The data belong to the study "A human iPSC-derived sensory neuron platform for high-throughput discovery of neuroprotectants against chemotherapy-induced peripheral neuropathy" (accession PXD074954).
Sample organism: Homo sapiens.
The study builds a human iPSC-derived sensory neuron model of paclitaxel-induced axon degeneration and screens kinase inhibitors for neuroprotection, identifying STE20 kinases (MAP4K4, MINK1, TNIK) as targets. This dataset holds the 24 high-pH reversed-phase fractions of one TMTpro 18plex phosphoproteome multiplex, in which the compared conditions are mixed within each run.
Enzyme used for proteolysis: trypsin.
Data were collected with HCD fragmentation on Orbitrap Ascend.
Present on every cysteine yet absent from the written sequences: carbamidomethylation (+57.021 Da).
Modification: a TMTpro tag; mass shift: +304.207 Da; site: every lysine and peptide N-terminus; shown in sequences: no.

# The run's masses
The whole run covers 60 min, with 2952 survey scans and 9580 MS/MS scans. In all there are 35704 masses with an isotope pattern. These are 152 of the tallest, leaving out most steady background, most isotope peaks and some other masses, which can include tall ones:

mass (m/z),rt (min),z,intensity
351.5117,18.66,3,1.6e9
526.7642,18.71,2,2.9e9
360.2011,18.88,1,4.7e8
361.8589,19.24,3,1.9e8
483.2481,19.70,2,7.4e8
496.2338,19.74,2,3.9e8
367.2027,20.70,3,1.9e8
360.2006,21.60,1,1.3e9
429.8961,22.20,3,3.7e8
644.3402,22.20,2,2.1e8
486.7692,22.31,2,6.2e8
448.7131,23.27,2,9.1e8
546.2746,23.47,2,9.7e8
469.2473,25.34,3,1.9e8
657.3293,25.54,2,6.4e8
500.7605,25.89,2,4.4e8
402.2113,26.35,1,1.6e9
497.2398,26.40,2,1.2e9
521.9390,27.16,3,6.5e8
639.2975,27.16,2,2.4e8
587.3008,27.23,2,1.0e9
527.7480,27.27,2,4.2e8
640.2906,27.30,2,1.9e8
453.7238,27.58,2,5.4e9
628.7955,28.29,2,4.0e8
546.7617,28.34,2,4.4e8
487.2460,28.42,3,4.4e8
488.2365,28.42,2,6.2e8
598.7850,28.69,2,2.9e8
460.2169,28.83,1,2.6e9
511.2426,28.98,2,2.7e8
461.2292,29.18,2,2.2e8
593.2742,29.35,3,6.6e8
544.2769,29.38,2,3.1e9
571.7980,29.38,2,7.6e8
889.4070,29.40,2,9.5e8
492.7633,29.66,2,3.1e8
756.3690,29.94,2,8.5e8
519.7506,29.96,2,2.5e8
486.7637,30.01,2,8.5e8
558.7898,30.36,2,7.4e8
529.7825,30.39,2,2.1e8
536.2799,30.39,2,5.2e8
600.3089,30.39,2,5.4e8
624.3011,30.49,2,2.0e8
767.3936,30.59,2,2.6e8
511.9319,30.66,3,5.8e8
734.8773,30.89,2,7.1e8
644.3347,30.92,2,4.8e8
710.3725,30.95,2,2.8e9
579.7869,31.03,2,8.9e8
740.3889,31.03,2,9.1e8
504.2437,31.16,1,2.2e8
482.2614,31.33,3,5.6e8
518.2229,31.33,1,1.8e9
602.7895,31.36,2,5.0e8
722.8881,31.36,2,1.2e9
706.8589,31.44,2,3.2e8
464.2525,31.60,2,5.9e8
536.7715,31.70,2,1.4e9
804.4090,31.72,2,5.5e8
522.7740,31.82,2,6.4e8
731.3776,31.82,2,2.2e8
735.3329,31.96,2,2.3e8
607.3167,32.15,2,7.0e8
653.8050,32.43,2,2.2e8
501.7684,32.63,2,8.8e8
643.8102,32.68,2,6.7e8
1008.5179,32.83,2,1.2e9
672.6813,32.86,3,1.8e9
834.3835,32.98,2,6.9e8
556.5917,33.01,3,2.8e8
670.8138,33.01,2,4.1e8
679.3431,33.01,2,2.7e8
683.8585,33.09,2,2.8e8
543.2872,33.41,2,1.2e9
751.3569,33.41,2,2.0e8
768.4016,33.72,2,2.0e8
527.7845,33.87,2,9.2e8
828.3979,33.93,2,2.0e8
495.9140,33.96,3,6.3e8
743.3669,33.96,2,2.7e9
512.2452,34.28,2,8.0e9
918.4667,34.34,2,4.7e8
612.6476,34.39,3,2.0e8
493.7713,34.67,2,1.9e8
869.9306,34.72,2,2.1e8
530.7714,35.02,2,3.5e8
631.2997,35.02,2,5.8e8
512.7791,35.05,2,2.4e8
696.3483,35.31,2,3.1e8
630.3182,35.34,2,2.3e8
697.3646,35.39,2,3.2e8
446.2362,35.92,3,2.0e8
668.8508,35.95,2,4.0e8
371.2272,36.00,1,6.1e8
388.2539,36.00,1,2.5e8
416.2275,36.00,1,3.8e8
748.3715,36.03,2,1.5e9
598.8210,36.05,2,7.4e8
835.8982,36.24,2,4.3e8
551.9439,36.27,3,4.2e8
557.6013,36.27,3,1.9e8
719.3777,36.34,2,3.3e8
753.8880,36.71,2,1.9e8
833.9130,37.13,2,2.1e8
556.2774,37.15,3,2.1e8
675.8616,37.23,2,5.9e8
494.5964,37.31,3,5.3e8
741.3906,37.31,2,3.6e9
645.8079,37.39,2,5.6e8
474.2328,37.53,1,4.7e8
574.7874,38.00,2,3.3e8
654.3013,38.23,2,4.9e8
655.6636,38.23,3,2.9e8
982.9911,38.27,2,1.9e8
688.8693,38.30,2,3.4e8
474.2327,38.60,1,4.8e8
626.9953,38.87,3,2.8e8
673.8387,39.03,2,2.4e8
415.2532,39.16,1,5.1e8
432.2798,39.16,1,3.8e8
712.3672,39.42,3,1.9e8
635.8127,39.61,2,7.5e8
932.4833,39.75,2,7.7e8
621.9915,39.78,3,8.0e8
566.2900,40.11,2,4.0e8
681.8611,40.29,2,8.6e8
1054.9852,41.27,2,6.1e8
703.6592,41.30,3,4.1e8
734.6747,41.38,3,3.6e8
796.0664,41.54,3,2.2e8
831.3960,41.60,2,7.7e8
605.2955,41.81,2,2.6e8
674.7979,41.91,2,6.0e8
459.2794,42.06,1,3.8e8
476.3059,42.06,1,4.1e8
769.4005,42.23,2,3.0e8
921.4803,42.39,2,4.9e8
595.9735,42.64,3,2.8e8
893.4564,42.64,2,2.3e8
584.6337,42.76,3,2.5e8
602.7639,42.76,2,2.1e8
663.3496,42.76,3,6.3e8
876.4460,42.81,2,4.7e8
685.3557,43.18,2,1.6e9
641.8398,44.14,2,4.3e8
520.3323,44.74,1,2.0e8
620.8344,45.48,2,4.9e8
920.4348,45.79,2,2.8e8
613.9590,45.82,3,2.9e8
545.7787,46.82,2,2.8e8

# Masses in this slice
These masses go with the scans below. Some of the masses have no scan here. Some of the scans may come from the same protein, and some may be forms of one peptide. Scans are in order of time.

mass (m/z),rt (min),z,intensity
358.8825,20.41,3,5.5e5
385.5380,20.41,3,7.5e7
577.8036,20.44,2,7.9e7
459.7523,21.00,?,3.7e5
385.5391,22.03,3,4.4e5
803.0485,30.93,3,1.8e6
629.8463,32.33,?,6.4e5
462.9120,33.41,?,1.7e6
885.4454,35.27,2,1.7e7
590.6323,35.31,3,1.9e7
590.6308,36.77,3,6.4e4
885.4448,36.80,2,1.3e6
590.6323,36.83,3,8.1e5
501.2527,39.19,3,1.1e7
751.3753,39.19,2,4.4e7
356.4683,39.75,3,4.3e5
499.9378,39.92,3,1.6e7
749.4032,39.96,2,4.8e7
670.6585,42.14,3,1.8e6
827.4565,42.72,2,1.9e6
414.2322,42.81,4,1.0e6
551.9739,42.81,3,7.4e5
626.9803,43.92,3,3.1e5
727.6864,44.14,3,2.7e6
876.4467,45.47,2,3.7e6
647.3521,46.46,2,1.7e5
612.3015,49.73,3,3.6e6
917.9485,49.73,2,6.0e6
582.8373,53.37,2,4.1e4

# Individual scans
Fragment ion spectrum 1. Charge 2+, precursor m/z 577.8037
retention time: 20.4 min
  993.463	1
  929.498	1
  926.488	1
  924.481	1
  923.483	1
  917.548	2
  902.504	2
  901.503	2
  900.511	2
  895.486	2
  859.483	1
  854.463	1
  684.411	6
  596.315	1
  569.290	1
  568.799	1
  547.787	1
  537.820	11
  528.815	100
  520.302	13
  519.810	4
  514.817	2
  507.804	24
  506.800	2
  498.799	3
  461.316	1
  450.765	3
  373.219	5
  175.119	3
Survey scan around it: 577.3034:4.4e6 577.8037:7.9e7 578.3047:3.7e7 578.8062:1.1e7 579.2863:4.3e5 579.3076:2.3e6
Annotation: {"p-H3PO4²⁺": 528.815, "b4-H3PO4": 684.411, "y3": 373.219, "y1": 175.119, "b1": 461.316, "p-NH3²⁺": 569.290, "y6-H3PO4": 596.315, "p-H2O²⁺": 568.799}
Sequence: RGPS(ph)PTR
P(correct): 0.90
From: Zinc finger protein 516 (ZNF516, Q92618)

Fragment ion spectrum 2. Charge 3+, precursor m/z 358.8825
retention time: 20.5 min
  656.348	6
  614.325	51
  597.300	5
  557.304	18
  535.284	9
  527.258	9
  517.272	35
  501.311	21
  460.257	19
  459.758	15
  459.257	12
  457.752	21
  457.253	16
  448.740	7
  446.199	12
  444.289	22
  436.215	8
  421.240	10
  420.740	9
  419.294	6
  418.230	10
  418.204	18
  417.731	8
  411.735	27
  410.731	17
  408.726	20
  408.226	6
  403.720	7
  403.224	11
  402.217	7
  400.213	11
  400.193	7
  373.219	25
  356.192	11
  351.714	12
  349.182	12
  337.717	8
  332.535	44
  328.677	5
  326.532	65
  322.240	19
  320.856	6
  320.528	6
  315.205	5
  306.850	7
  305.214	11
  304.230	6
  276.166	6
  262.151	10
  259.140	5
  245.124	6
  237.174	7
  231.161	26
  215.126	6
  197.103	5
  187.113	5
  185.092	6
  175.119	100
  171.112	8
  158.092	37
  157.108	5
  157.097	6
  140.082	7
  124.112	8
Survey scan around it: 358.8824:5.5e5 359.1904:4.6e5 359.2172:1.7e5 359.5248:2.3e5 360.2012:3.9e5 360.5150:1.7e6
Annotation: {"y1": 175.119, "y6": 614.325, "y1-NH3": 158.092, "b1²⁺": 231.161, "y3": 373.219, "b2-NH3": 501.311, "y5": 557.304, "b4²⁺": 351.714, "y3-NH3": 356.192, "whole tag": 305.214, "y2": 276.166, "y6-NH3": 597.300, "y2-NH3": 259.140, "y3²⁺": 187.113, "y1-H2O": 157.108}
Sequence: RGPSPTR
P(correct): 0.95
From: Zinc finger protein 516 (ZNF516, Q92618)

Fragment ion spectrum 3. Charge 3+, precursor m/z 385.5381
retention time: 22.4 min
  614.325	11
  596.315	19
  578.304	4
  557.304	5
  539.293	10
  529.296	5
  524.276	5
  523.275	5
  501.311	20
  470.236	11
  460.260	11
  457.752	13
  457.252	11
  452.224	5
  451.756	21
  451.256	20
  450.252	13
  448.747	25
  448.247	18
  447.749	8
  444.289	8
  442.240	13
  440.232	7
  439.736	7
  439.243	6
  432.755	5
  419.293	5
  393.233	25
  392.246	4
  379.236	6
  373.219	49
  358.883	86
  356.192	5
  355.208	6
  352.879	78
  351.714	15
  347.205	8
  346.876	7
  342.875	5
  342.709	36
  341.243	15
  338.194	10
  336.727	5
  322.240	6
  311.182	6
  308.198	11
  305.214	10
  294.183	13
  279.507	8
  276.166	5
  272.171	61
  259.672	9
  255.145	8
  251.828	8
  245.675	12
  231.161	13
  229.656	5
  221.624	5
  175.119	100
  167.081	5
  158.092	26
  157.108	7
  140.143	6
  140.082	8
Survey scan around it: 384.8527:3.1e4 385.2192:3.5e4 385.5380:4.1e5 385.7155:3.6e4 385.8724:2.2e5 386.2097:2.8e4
Against scan 2, this peptide measures about 79.97 Da heavier. The peaks in common include that scan's b1²⁺, y1, y2 and y3.
Annotation: {"y1": 175.119, "p-H3PO4³⁺": 352.879, "y3": 373.219, "b4-H3PO4²⁺": 342.709, "y1-NH3": 158.092, "b2-NH3": 501.311, "y6-H3PO4": 596.315, "y4-H3PO4": 442.240, "b1²⁺": 231.161, "b3²⁺": 308.198, "whole tag": 305.214, "y5-H3PO4": 539.293, "b2²⁺": 259.672, "y1-H2O": 157.108, "y3-H2O": 355.208, "y3-NH3": 356.192, "y4-H3PO4²⁺": 221.624, "y2": 276.166}
Sequence: RGPS(ph)PTR
P(correct): 0.99
From: Zinc finger protein 516 (ZNF516, Q92618)

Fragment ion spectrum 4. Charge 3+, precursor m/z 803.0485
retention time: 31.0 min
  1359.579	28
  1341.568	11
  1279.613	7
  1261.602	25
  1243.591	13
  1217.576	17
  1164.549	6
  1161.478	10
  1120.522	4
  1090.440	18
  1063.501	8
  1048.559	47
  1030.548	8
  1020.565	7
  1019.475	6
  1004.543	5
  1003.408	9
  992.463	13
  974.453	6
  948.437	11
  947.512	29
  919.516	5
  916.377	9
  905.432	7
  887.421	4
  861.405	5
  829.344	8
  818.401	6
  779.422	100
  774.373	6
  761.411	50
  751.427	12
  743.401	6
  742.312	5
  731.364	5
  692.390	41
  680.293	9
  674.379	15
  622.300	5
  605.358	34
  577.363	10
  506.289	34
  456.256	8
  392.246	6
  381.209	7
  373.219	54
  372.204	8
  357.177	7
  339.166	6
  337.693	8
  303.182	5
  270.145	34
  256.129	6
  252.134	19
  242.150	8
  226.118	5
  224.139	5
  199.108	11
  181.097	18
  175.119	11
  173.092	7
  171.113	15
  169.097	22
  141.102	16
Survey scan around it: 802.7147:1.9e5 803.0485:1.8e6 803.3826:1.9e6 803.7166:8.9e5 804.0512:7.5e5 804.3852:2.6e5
Annotation: {"b5": 779.422, "y3": 373.219, "b5-H2O": 761.411, "b8": 1048.559, "b4": 692.390, "b3": 605.358, "internal-PAT": 270.145, "b2": 506.289, "b7": 947.512, "y13": 1359.579, "y13-H3PO4": 1261.602, "internal-PA": 169.097, "internal-PAT-H2O": 252.134, "internal-TP-H2O": 181.097, "y10": 1090.440, "internal-PA-CO": 141.102, "b4-H2O": 674.379, "internal-TP-CO": 171.113, "y10-H3PO4": 992.463, "a5": 751.427, "internal-TP": 199.108, "y13-H2O": 1341.568, "y1": 175.119, "y11": 1161.478, "a3": 577.363, "y13²⁺": 680.293, "y9": 1003.408, "y8": 916.377, "y7": 829.344, "b8-H2O": 1030.548, "y11-H3PO4": 1063.501, "y4-H3PO4": 456.256, "internal-SPAT": 357.177, "a8": 1020.565, "internal-AT": 173.092, "y9-H3PO4": 905.432, "y12-H3PO4": 1164.549, "b1": 392.246, "internal-SPA": 256.129, "y8-H3PO4": 818.401, "y7-H3PO4": 731.364, "y6": 742.312, "a7": 919.516}
Sequence: SNVSSPATPTASSSSSTT(ph)PTR
P(correct): 0.95
From: TP53-binding protein 1 (TP53BP1, Q12888)

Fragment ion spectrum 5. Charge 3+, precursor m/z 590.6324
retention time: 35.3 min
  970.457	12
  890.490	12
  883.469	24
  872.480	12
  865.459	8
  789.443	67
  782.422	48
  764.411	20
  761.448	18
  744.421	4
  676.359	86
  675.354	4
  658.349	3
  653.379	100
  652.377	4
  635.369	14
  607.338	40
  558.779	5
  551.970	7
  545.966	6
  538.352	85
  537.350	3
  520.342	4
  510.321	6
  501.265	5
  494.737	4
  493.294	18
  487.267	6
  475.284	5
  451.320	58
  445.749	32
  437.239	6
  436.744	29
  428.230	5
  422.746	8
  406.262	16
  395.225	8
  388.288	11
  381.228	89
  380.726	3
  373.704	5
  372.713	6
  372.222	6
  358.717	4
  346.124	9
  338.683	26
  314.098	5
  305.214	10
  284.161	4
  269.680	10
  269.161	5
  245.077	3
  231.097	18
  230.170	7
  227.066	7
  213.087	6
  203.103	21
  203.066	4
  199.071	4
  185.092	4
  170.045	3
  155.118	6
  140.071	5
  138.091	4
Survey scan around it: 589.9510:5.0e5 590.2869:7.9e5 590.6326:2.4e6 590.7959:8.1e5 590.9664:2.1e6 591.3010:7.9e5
Annotation: {"y3": 653.379, "b4-H3PO4": 676.359, "y2": 538.352, "b5-H3PO4": 789.443, "y1": 451.320, "y4": 782.422, "b3": 607.338, "y5": 883.469, "internal-TE-CO": 203.103, "y4-H2O": 764.411, "internal-TE": 231.097, "b2": 493.294, "b1": 406.262, "y3-H2O": 635.369, "b6-H3PO4": 890.490, "b6-H2O": 970.457, "whole tag": 305.214, "y2²⁺": 269.680, "internal-TED": 346.124, "y5-H2O": 865.459, "internal-ED-H2O": 227.066, "internal-TE-H2O": 213.087, "b2-H2O": 475.284, "internal-DS": 203.066, "y2-H2O": 520.342, "internal-ED": 245.077}
Sequence: TSNS(ph)LTEDSK
P(correct): 0.99
From: TP53-binding protein 1 (TP53BP1, Q12888)

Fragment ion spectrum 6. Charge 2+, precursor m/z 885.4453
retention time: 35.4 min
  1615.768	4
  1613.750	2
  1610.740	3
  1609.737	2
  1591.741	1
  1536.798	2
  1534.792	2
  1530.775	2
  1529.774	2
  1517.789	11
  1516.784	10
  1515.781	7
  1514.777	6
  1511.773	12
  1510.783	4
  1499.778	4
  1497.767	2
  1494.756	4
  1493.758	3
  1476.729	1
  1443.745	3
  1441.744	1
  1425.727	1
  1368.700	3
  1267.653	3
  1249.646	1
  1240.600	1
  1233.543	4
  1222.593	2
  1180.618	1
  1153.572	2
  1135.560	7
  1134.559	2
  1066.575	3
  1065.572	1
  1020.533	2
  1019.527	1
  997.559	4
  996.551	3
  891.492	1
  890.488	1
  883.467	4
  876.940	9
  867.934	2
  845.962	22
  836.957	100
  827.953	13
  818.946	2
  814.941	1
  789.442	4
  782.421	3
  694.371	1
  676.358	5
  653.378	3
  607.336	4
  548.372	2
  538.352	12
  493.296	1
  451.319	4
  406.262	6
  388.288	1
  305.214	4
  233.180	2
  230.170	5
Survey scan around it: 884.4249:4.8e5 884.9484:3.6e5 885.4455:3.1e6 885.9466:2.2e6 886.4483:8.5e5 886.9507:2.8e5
Same neutral mass as scan 5, in a different charge state and at about the same time. The peaks in common include that scan's b1, b2, b3, y1, y2, y3, y4 and y5.
Annotation: {"y2": 538.352, "b1": 406.262, "b4-H3PO4": 676.358, "whole tag": 305.214, "b5-H3PO4": 789.442, "y5": 883.467, "y1": 451.319, "b3": 607.336, "y4": 782.421, "y3": 653.378, "y6": 996.551, "b8-H3PO4": 1134.559, "b7-H3PO4 iso1": 1020.533, "b7-H3PO4": 1019.527, "b2": 493.296, "y7-H3PO4": 1065.572, "b6-H3PO4 iso1": 891.492, "b6-H3PO4": 890.488}
Sequence: TSNS(ph)LTEDSK
P(correct): 0.99
From: TP53-binding protein 1 (TP53BP1, Q12888)

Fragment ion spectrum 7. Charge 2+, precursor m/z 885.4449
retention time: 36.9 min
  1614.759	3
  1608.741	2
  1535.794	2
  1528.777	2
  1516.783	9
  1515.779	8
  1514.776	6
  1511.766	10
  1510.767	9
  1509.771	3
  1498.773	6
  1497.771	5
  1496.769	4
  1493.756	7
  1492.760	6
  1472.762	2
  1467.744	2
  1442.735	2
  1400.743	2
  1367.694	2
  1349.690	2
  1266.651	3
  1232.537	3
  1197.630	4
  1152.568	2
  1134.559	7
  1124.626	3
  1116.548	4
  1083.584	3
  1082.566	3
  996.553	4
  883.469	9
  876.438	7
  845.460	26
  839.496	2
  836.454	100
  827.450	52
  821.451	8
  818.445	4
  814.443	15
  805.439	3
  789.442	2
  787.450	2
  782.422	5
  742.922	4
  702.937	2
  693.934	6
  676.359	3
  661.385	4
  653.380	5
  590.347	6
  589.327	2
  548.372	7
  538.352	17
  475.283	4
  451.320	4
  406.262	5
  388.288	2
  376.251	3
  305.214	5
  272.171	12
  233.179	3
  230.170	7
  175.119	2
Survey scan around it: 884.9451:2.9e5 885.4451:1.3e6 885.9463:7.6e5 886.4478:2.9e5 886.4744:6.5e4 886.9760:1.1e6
The same neutral mass as scan 5, in a different charge state, but 2 min later. A modification may sit on another residue here, which would move the fragments between the two sites. Shared peaks include that scan's b1, y1, y2, y3, y4 and y5.
Annotation: {"p-H3PO4²⁺": 836.454, "y2": 538.352, "y5": 883.469, "p-H2O²⁺": 876.438, "b8-H3PO4": 1134.559, "y3": 653.380, "whole tag": 305.214, "b1": 406.262, "y4": 782.422, "y6": 996.553, "y1": 451.320, "b2-H3PO4": 475.283, "y8": 1197.630, "b4-H3PO4": 676.359, "y9-H3PO4": 1266.651, "y7": 1083.584, "b8": 1232.537, "b5-H3PO4": 789.442, "b3-H3PO4": 589.327}
Sequence: TS(ph)NSLTEDSK
P(correct): 0.98
From: TP53-binding protein 1 (TP53BP1, Q12888)

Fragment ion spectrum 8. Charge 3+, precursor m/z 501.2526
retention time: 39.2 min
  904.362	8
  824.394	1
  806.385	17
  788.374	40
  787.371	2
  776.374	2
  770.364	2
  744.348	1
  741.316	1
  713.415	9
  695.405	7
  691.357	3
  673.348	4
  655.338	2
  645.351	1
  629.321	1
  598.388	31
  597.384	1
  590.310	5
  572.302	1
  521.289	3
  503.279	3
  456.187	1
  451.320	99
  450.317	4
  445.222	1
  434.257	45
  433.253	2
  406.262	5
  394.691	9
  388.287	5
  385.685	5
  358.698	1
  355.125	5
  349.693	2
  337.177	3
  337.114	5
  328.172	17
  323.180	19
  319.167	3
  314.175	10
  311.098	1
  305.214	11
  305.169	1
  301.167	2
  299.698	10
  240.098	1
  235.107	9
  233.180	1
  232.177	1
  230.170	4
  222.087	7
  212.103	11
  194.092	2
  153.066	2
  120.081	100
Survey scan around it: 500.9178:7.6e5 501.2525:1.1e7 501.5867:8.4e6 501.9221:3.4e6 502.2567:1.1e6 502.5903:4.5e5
Annotation: {"immonium F": 120.081, "y1": 451.320, "b1": 434.257, "y2": 598.388, "b5-H3PO4": 806.385, "whole tag": 305.214, "y2²⁺": 299.698, "y3": 713.415, "b5": 904.362, "y3-H2O": 695.405, "b3-H3PO4": 590.310, "a1": 406.262, "b4-H3PO4": 691.357, "b2-H2O": 503.279, "b2": 521.289}
Sequence: ESS(ph)TDFK
P(correct): 0.80
Alternatives: ESST(ph)DFK 0.15
The peaks do not settle the modification site.
From: Sulfate transporter (SLC26A2, P50443)

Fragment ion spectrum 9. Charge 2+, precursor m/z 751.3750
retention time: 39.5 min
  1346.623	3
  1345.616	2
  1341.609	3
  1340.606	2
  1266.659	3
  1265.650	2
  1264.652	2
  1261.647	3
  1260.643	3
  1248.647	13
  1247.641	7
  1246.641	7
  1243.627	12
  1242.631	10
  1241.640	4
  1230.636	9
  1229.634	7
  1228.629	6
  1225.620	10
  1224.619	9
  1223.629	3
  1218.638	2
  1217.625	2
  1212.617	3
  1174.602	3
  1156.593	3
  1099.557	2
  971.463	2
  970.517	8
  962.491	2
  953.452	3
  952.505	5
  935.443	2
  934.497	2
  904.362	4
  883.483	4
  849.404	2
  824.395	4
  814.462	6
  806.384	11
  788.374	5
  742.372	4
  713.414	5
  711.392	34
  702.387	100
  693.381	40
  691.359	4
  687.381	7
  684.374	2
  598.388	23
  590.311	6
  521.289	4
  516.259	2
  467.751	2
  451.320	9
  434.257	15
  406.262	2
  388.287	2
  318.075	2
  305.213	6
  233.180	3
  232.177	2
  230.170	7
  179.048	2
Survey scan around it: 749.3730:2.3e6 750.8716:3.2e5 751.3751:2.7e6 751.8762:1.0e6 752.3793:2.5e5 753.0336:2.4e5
Annotation: {"p-H3PO4²⁺": 702.387, "y2": 598.388, "b1": 434.257, "b5-H3PO4": 806.384, "y1": 451.320, "y6-H3PO4": 970.517, "b3-H3PO4": 590.311, "y4": 814.462, "whole tag": 305.213, "y3": 713.414, "y5-H3PO4": 883.483, "b5": 904.362, "b2": 521.289, "p-H2O²⁺": 742.372, "b4-H3PO4": 691.359, "b6-H3PO4": 953.452, "a1": 406.262}
Sequence: ESS(ph)TDFK
P(correct): 0.95
From: Sulfate transporter (SLC26A2, P50443)

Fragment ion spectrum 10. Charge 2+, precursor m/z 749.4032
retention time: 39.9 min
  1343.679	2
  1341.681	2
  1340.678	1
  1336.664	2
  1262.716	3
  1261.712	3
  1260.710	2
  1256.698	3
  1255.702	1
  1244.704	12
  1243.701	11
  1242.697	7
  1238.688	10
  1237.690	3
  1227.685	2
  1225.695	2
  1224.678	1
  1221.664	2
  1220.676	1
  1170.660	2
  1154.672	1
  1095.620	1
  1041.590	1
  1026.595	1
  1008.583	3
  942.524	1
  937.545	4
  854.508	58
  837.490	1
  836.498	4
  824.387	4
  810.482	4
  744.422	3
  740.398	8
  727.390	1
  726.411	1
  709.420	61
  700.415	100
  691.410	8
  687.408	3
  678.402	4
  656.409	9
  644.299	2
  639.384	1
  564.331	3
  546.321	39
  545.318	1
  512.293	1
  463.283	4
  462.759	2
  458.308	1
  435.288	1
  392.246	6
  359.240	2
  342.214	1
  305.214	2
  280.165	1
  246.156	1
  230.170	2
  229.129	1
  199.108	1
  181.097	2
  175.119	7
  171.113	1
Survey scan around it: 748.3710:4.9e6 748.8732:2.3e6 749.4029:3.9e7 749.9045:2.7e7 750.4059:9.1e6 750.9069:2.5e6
Annotation: {"p-H3PO4²⁺": 700.415, "y8": 854.508, "b3-H3PO4": 546.321, "y6": 656.409, "p-H2O²⁺": 740.398, "y1": 175.119, "b1": 392.246, "y9-H3PO4": 937.545, "b5-H2O": 824.387, "b2": 463.283, "y8-H2O": 836.498, "y10-H3PO4": 1008.583, "b5-H3PO4": 744.422, "internal-PT-H2O": 181.097, "whole tag": 305.214, "y3": 359.240, "b3": 644.299, "internal-PT": 199.108, "y2": 246.156, "a2": 435.288, "y3-NH3": 342.214, "y4": 458.308, "b9-H3PO4": 1154.672, "b8-H3PO4": 1041.590, "y2-NH3": 229.129, "y6-NH3": 639.384, "b7-H3PO4": 942.524, "internal-PT-CO": 171.113, "y8-NH3": 837.490}
Sequence: SAT(ph)PTPTVIAR
P(correct): 0.99
From: Zinc finger protein 516 (ZNF516, Q92618)

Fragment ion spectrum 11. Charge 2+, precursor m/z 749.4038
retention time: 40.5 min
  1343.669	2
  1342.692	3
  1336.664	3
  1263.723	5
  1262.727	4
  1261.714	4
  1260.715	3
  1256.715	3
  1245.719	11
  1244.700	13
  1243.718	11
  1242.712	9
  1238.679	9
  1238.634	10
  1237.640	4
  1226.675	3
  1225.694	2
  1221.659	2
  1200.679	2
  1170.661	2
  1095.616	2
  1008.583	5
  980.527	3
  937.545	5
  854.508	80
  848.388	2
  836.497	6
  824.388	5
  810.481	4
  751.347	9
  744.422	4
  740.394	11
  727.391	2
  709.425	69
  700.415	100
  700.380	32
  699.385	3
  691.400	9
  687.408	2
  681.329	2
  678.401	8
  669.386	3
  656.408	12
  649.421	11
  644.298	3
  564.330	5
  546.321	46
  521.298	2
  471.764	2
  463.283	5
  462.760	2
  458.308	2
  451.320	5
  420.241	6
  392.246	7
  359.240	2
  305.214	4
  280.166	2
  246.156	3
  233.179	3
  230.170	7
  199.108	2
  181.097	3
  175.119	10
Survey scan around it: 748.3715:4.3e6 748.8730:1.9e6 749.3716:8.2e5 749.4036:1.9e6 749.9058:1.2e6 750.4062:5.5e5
Same precursor as scan 10. The peaks in common include scan 10's b2, b3, y1, y2, y3, y4, y6 and y8.
Annotation: {"p-H3PO4²⁺": 700.415, "y8": 854.508, "b3-H3PO4": 546.321, "y6": 656.408, "p-H2O²⁺": 740.394, "y1": 175.119, "b1": 392.246, "y8-H2O": 836.497, "y10-H3PO4": 1008.583, "y9-H3PO4": 937.545, "b5-H2O": 824.388, "b2": 463.283, "whole tag": 305.214, "b5-H3PO4": 744.422, "internal-PT-H2O": 181.097, "b3": 644.298, "y2": 246.156, "y3": 359.240, "internal-PT": 199.108, "y4": 458.308}
Sequence: SAT(ph)PTPTVIAR
P(correct): 0.99
From: Zinc finger protein 516 (ZNF516, Q92618)

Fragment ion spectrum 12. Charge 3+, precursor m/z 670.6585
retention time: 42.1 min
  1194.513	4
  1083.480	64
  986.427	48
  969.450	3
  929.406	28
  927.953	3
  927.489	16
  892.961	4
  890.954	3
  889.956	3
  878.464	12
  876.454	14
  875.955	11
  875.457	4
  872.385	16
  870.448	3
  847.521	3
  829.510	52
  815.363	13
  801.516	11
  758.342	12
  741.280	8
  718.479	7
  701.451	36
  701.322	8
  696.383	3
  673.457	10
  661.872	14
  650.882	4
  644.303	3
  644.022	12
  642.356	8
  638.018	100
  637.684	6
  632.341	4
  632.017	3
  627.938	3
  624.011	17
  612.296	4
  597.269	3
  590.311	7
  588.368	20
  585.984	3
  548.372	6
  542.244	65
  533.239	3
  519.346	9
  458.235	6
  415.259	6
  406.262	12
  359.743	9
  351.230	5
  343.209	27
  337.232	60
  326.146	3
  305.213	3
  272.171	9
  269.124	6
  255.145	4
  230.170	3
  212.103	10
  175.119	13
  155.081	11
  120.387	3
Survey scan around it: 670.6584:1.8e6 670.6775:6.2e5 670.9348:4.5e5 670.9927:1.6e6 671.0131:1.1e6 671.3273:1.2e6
Annotation: {"y13²⁺": 542.244, "y13": 1083.480, "b5-H3PO4": 829.510, "y12": 986.427, "b4-H3PO4": 701.451, "y11": 929.406, "y3": 343.209, "b3-H3PO4": 588.368, "y10": 872.385, "b5": 927.489, "y1": 175.119, "y9": 815.363, "y8": 758.342, "b1": 406.262, "internal-PG": 155.081, "internal-PGG": 212.103, "y2": 272.171, "b2": 519.346, "y7": 701.322, "internal-PGGG": 269.124, "y4": 458.235, "y2-NH3": 255.145, "y14-NH3": 1194.513, "y14-H2O²⁺": 597.269, "y6": 644.303, "internal-PGGGG": 326.146, "whole tag": 305.213, "y13-H2O²⁺": 533.239}
Sequence: TLS(ph)LQPGGGGGGGEDAPR
P(correct): 0.99
From: Adhesion G protein-coupled receptor B2 (ADGRB2, O60241)

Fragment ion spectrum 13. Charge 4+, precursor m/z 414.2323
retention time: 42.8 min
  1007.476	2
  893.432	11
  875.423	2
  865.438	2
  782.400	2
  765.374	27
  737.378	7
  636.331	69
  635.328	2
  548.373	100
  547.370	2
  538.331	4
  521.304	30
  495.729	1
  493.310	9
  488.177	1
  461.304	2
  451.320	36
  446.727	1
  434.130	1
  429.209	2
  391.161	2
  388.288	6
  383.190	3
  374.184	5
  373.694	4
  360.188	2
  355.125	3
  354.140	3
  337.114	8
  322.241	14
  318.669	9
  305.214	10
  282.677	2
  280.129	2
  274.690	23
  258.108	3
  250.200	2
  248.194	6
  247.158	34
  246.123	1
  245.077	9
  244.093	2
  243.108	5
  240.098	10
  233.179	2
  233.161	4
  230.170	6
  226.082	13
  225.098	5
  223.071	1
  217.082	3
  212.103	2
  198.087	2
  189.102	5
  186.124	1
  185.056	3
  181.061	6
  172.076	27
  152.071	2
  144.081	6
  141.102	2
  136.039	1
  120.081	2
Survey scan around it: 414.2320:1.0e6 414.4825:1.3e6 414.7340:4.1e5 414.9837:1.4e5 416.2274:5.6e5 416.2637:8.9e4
Annotation: {"y2": 548.373, "b3": 636.331, "y1": 451.320, "b2": 521.304, "b4": 765.374, "y2²⁺": 274.690, "b5": 893.432, "internal-EQ-H2O": 240.098, "whole tag": 305.214, "internal-DE": 245.077, "a2": 493.310, "a4": 737.378, "internal-QN": 243.108, "internal-DE-CO": 217.082, "internal-EQ": 258.108, "a5": 865.438, "b6": 1007.476, "immonium F": 120.081, "b5-H2O": 875.423}
Sequence: S(-h2o)FDEQNVPK
P(correct): 0.85
Alternatives: anything else 0.15
From: Supervillin (SVIL, O95425)

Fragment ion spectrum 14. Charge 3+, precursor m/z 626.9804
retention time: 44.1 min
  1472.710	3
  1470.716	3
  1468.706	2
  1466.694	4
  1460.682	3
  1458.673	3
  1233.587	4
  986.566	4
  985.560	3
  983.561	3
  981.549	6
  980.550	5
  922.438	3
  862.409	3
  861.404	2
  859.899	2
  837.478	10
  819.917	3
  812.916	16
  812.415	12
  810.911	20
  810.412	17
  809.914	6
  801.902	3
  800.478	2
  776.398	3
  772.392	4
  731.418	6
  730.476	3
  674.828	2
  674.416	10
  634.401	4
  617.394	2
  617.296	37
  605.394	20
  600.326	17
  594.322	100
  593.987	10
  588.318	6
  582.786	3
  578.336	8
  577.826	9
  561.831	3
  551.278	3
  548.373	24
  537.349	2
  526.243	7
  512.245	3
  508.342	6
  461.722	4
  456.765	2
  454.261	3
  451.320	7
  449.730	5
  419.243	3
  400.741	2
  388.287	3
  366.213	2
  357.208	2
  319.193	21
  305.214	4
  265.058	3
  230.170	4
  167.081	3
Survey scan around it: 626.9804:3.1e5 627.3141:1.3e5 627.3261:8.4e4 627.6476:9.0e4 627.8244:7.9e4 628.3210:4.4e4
Annotation: {"p-H3PO4³⁺": 594.322, "b8-H3PO4²⁺": 617.296, "y2": 548.373, "y1": 451.320, "b6²⁺": 526.243, "b8-H3PO4": 1233.587, "whole tag": 305.214, "b5²⁺": 461.722, "y4-H3PO4": 730.476, "b5": 922.438, "b7²⁺": 582.786, "y3-H3PO4": 617.394}
Sequence: CGERDELS(ph)PK
P(correct): 0.99
From: NGFI-A-binding protein 1 (NAB1, Q13506)

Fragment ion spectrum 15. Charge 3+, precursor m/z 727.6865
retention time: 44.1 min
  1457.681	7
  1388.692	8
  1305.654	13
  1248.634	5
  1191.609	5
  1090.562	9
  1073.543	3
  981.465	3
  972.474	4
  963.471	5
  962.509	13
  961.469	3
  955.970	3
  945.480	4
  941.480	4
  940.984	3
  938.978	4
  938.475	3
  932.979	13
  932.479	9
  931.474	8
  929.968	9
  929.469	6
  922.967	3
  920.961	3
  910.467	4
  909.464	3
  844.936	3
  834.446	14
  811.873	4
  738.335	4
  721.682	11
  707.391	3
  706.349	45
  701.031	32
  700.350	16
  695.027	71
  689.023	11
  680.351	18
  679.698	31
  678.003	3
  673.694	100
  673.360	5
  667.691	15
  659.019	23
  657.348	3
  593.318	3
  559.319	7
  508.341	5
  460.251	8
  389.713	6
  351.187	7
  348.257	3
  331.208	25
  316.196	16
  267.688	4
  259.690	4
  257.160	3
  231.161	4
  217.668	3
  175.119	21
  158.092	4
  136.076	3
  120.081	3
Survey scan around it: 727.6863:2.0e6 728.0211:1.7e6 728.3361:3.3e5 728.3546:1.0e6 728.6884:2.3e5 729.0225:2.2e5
Annotation: {"p-H3PO4³⁺": 695.027, "p-CH4SO³⁺": 706.349, "y3": 331.208, "y1": 175.119, "b3-H3PO4²⁺": 316.196, "y7": 834.446, "y12": 1305.654, "y8": 962.509, "p-H2O³⁺": 721.682, "y9": 1090.562, "y13-CH4SO": 1388.692, "y4": 460.251, "y5": 559.319, "b4-H3PO4²⁺": 389.713, "y11": 1248.634, "y10": 1191.609, "y1-NH3": 158.092, "b10²⁺": 738.335, "b1²⁺": 231.161, "b11²⁺": 811.873, "y8-NH3": 945.480, "immonium F": 120.081, "y9-NH3": 1073.543, "y2-NH3": 257.160}
Sequence: RTS(ph)M(ox)GGTQQQFVEGVR
P(correct): 0.65
Alternatives: RT(ph)SM(ox)GGTQQQFVEGVR 0.30
The peaks do not settle the modification site.
From: Catenin beta-1 (CTNNB1, P35222)

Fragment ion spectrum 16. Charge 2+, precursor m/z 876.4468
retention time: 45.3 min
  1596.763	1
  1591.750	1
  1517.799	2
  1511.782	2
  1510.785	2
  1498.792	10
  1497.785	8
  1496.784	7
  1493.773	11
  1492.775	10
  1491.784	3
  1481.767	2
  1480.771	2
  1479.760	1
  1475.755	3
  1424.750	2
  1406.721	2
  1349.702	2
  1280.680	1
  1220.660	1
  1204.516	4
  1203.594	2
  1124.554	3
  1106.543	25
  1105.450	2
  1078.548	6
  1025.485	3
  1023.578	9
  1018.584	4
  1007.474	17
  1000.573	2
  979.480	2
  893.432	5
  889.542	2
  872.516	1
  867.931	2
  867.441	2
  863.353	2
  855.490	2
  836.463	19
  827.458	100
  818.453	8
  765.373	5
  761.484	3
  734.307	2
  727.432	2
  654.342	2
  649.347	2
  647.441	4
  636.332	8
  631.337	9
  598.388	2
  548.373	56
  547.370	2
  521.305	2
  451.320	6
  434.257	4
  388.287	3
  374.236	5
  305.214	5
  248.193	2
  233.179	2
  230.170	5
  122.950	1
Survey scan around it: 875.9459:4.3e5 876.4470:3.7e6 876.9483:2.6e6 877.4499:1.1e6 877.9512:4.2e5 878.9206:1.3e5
Compared with scan 13, the neutral mass is about 97.98 Da heavier. Recurring here: scan 13's y1 and y2. Shifted by that mass: that scan's b3 to 734.307, b4 to 863.353, b6 to 1105.450.
Annotation: {"p-H3PO4²⁺": 827.458, "y2": 548.373, "b7-H3PO4": 1106.543, "b6-H3PO4": 1007.474, "b3-H3PO4": 636.332, "y1": 451.320, "b5-H3PO4": 893.432, "whole tag": 305.214, "b4-H3PO4": 765.373, "y6": 1018.584, "y3": 647.441, "b7": 1204.516, "y4": 761.484, "b6": 1105.450, "b2-H3PO4": 521.305, "p-H2O²⁺": 867.441, "y5": 889.542, "y6-H2O": 1000.573, "p-NH3²⁺": 867.931, "b8-H3PO4": 1203.594, "b3": 734.307, "b4": 863.353, "y5-NH3": 872.516, "y8": 1280.680}
Sequence: S(ph)FDEQNVPK
P(correct): 0.99
From: Supervillin (SVIL, O95425)

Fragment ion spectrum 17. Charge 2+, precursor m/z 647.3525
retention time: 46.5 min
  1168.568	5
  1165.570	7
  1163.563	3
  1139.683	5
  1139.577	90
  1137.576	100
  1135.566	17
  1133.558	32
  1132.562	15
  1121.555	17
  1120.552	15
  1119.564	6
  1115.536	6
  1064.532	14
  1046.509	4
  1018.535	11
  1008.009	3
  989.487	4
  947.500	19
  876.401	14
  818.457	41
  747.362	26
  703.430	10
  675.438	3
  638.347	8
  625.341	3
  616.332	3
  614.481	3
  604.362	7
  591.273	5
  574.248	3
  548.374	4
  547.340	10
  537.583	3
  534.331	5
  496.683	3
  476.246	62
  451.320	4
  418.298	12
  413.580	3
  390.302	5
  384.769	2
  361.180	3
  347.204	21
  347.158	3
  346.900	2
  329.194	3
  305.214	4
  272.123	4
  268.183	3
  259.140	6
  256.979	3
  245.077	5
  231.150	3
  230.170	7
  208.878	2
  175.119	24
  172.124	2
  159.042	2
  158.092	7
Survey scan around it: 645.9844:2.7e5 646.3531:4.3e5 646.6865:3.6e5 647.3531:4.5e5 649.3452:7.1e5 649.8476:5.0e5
Annotation: {"y4": 476.246, "b5": 818.457, "y7": 747.362, "y1": 175.119, "y3": 347.204, "b6": 947.500, "y8": 876.401, "b1": 418.298, "b7": 1018.535, "b4": 703.430, "b2": 547.340, "p-H2O²⁺": 638.347, "b3": 604.362, "y1-NH3": 158.092, "y2-NH3": 259.140, "a1": 390.302, "internal-DE": 245.077, "y5": 591.273, "whole tag": 305.214, "internal-GVD": 272.123, "a4": 675.438, "y3-H2O": 329.194, "y5-NH3": 574.248}
Sequence: LEGVDEATR
P(correct): 0.99
From: NADPH:adrenodoxin oxidoreductase, mitochondrial (FDXR, P22570)

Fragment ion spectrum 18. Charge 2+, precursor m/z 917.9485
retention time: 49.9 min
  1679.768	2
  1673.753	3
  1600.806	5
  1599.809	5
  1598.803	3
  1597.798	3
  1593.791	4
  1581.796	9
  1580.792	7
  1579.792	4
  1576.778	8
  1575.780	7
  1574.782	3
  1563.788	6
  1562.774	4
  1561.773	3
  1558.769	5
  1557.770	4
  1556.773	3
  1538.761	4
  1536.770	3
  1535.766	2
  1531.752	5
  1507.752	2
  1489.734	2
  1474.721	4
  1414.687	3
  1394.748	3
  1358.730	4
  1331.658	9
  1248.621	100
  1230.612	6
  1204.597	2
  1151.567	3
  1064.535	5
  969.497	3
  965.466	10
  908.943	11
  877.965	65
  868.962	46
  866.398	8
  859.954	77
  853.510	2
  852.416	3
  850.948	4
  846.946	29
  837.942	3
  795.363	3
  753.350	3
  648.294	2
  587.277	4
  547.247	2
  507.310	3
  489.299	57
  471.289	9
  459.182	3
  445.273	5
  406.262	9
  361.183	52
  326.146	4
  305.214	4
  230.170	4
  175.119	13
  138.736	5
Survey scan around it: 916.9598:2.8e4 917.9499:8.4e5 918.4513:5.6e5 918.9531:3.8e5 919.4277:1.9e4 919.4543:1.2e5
Annotation: {"y12": 1248.621, "b2-H3PO4": 489.299, "y3": 361.183, "p-H3PO4²⁺": 868.962, "y1": 175.119, "p-H2O²⁺": 908.943, "y9": 965.466, "y13-H3PO4": 1331.658, "b1": 406.262, "y8": 866.398, "y12-H2O": 1230.612, "y10": 1064.535, "whole tag": 305.214, "b2": 587.277, "b11": 1474.721, "y7": 795.363, "b5-H2O": 852.416, "b4-H2O": 753.350, "y4-NH3": 459.182, "b6": 969.497, "y11": 1151.567, "y5": 547.247, "y6": 648.294}
Sequence: TT(ph)PSVVAFTADGER
P(correct): 0.99
From: Stress-70 protein, mitochondrial (HSPA9, P38646)

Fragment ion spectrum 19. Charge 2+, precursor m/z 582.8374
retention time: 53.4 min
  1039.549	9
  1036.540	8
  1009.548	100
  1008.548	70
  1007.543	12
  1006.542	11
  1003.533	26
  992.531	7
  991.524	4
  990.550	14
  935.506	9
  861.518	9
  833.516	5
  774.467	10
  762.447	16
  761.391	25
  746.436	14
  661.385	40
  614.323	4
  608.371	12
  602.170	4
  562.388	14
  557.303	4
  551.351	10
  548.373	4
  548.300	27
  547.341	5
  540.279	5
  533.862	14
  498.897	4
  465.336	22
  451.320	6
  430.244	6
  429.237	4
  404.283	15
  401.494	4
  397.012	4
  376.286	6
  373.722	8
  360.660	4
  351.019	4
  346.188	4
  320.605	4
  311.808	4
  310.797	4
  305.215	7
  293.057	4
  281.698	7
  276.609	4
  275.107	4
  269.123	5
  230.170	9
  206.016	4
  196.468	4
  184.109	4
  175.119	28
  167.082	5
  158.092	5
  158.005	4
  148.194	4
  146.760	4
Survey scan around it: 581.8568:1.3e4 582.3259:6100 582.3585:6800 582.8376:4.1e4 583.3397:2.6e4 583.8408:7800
Annotation: {"y1": 175.119, "y7": 761.391, "b5": 762.447, "b1": 404.283, "b7": 990.550, "b3": 608.371, "b2": 551.351, "b6": 861.518, "whole tag": 305.215, "a1": 376.286, "a6": 833.516, "y1-NH3": 158.092, "y5-NH3": 540.279, "y5": 557.303, "y6": 614.323}
Sequence: VFGPGVER
P(correct): 0.90
From: Filamin-B (FLNB, O75369)

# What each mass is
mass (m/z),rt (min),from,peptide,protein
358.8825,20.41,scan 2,RGPSPTR,ZNF516
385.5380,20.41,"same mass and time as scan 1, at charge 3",RGPS(ph)PTR,ZNF516
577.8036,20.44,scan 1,RGPS(ph)PTR,ZNF516
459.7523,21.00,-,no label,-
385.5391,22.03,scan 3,RGPS(ph)PTR,ZNF516
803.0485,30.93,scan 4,SNVSSPATPTASSSSSTT(ph)PTR,TP53BP1
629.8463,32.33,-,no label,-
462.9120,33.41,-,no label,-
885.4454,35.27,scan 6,TSNS(ph)LTEDSK,TP53BP1
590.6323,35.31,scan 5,TSNS(ph)LTEDSK,TP53BP1
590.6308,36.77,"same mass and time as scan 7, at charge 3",TS(ph)NSLTEDSK,TP53BP1
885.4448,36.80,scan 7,TS(ph)NSLTEDSK,TP53BP1
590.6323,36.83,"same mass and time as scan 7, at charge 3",TS(ph)NSLTEDSK,TP53BP1
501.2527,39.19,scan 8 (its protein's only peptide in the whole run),ESS(ph)TDFK (site uncertain),SLC26A2 (rests on one peptide)
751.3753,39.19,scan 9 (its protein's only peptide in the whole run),ESS(ph)TDFK,SLC26A2 (rests on one peptide)
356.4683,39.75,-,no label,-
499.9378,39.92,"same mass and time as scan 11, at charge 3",SAT(ph)PTPTVIAR,ZNF516
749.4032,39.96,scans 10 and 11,SAT(ph)PTPTVIAR,ZNF516
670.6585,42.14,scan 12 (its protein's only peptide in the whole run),TLS(ph)LQPGGGGGGGEDAPR,ADGRB2 (rests on one peptide)
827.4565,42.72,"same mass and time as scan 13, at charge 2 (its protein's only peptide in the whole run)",S(-h2o)FDEQNVPK,SVIL (rests on one peptide)
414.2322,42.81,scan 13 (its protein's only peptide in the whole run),S(-h2o)FDEQNVPK,SVIL (rests on one peptide)
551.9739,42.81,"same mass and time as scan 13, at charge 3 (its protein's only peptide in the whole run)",S(-h2o)FDEQNVPK,SVIL (rests on one peptide)
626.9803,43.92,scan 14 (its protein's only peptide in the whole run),CGERDELS(ph)PK,NAB1 (rests on one peptide)
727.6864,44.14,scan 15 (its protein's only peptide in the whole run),RTS(ph)M(ox)GGTQQQFVEGVR (site uncertain),CTNNB1 (rests on one peptide)
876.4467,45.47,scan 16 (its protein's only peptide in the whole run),S(ph)FDEQNVPK,SVIL (rests on one peptide)
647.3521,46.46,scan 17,LEGVDEATR,FDXR
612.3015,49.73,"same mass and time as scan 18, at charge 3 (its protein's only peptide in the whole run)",TT(ph)PSVVAFTADGER,HSPA9 (rests on one peptide)
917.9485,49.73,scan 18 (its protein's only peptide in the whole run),TT(ph)PSVVAFTADGER,HSPA9 (rests on one peptide)
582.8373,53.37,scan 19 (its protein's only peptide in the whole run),VFGPGVER,FLNB (rests on one peptide)

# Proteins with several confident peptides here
- Scans 1, 2, 3, 10 and 11: 2 peptides of Zinc finger protein 516 (ZNF516, Q92618). These scans cover residues 13-19 and 928-938 of its 1163 residues.
- Scans 4, 5, 6 and 7: 2 peptides of TP53-binding protein 1 (TP53BP1, Q12888). These scans cover residues 859-868 and 1631-1651 of its 1972 residues.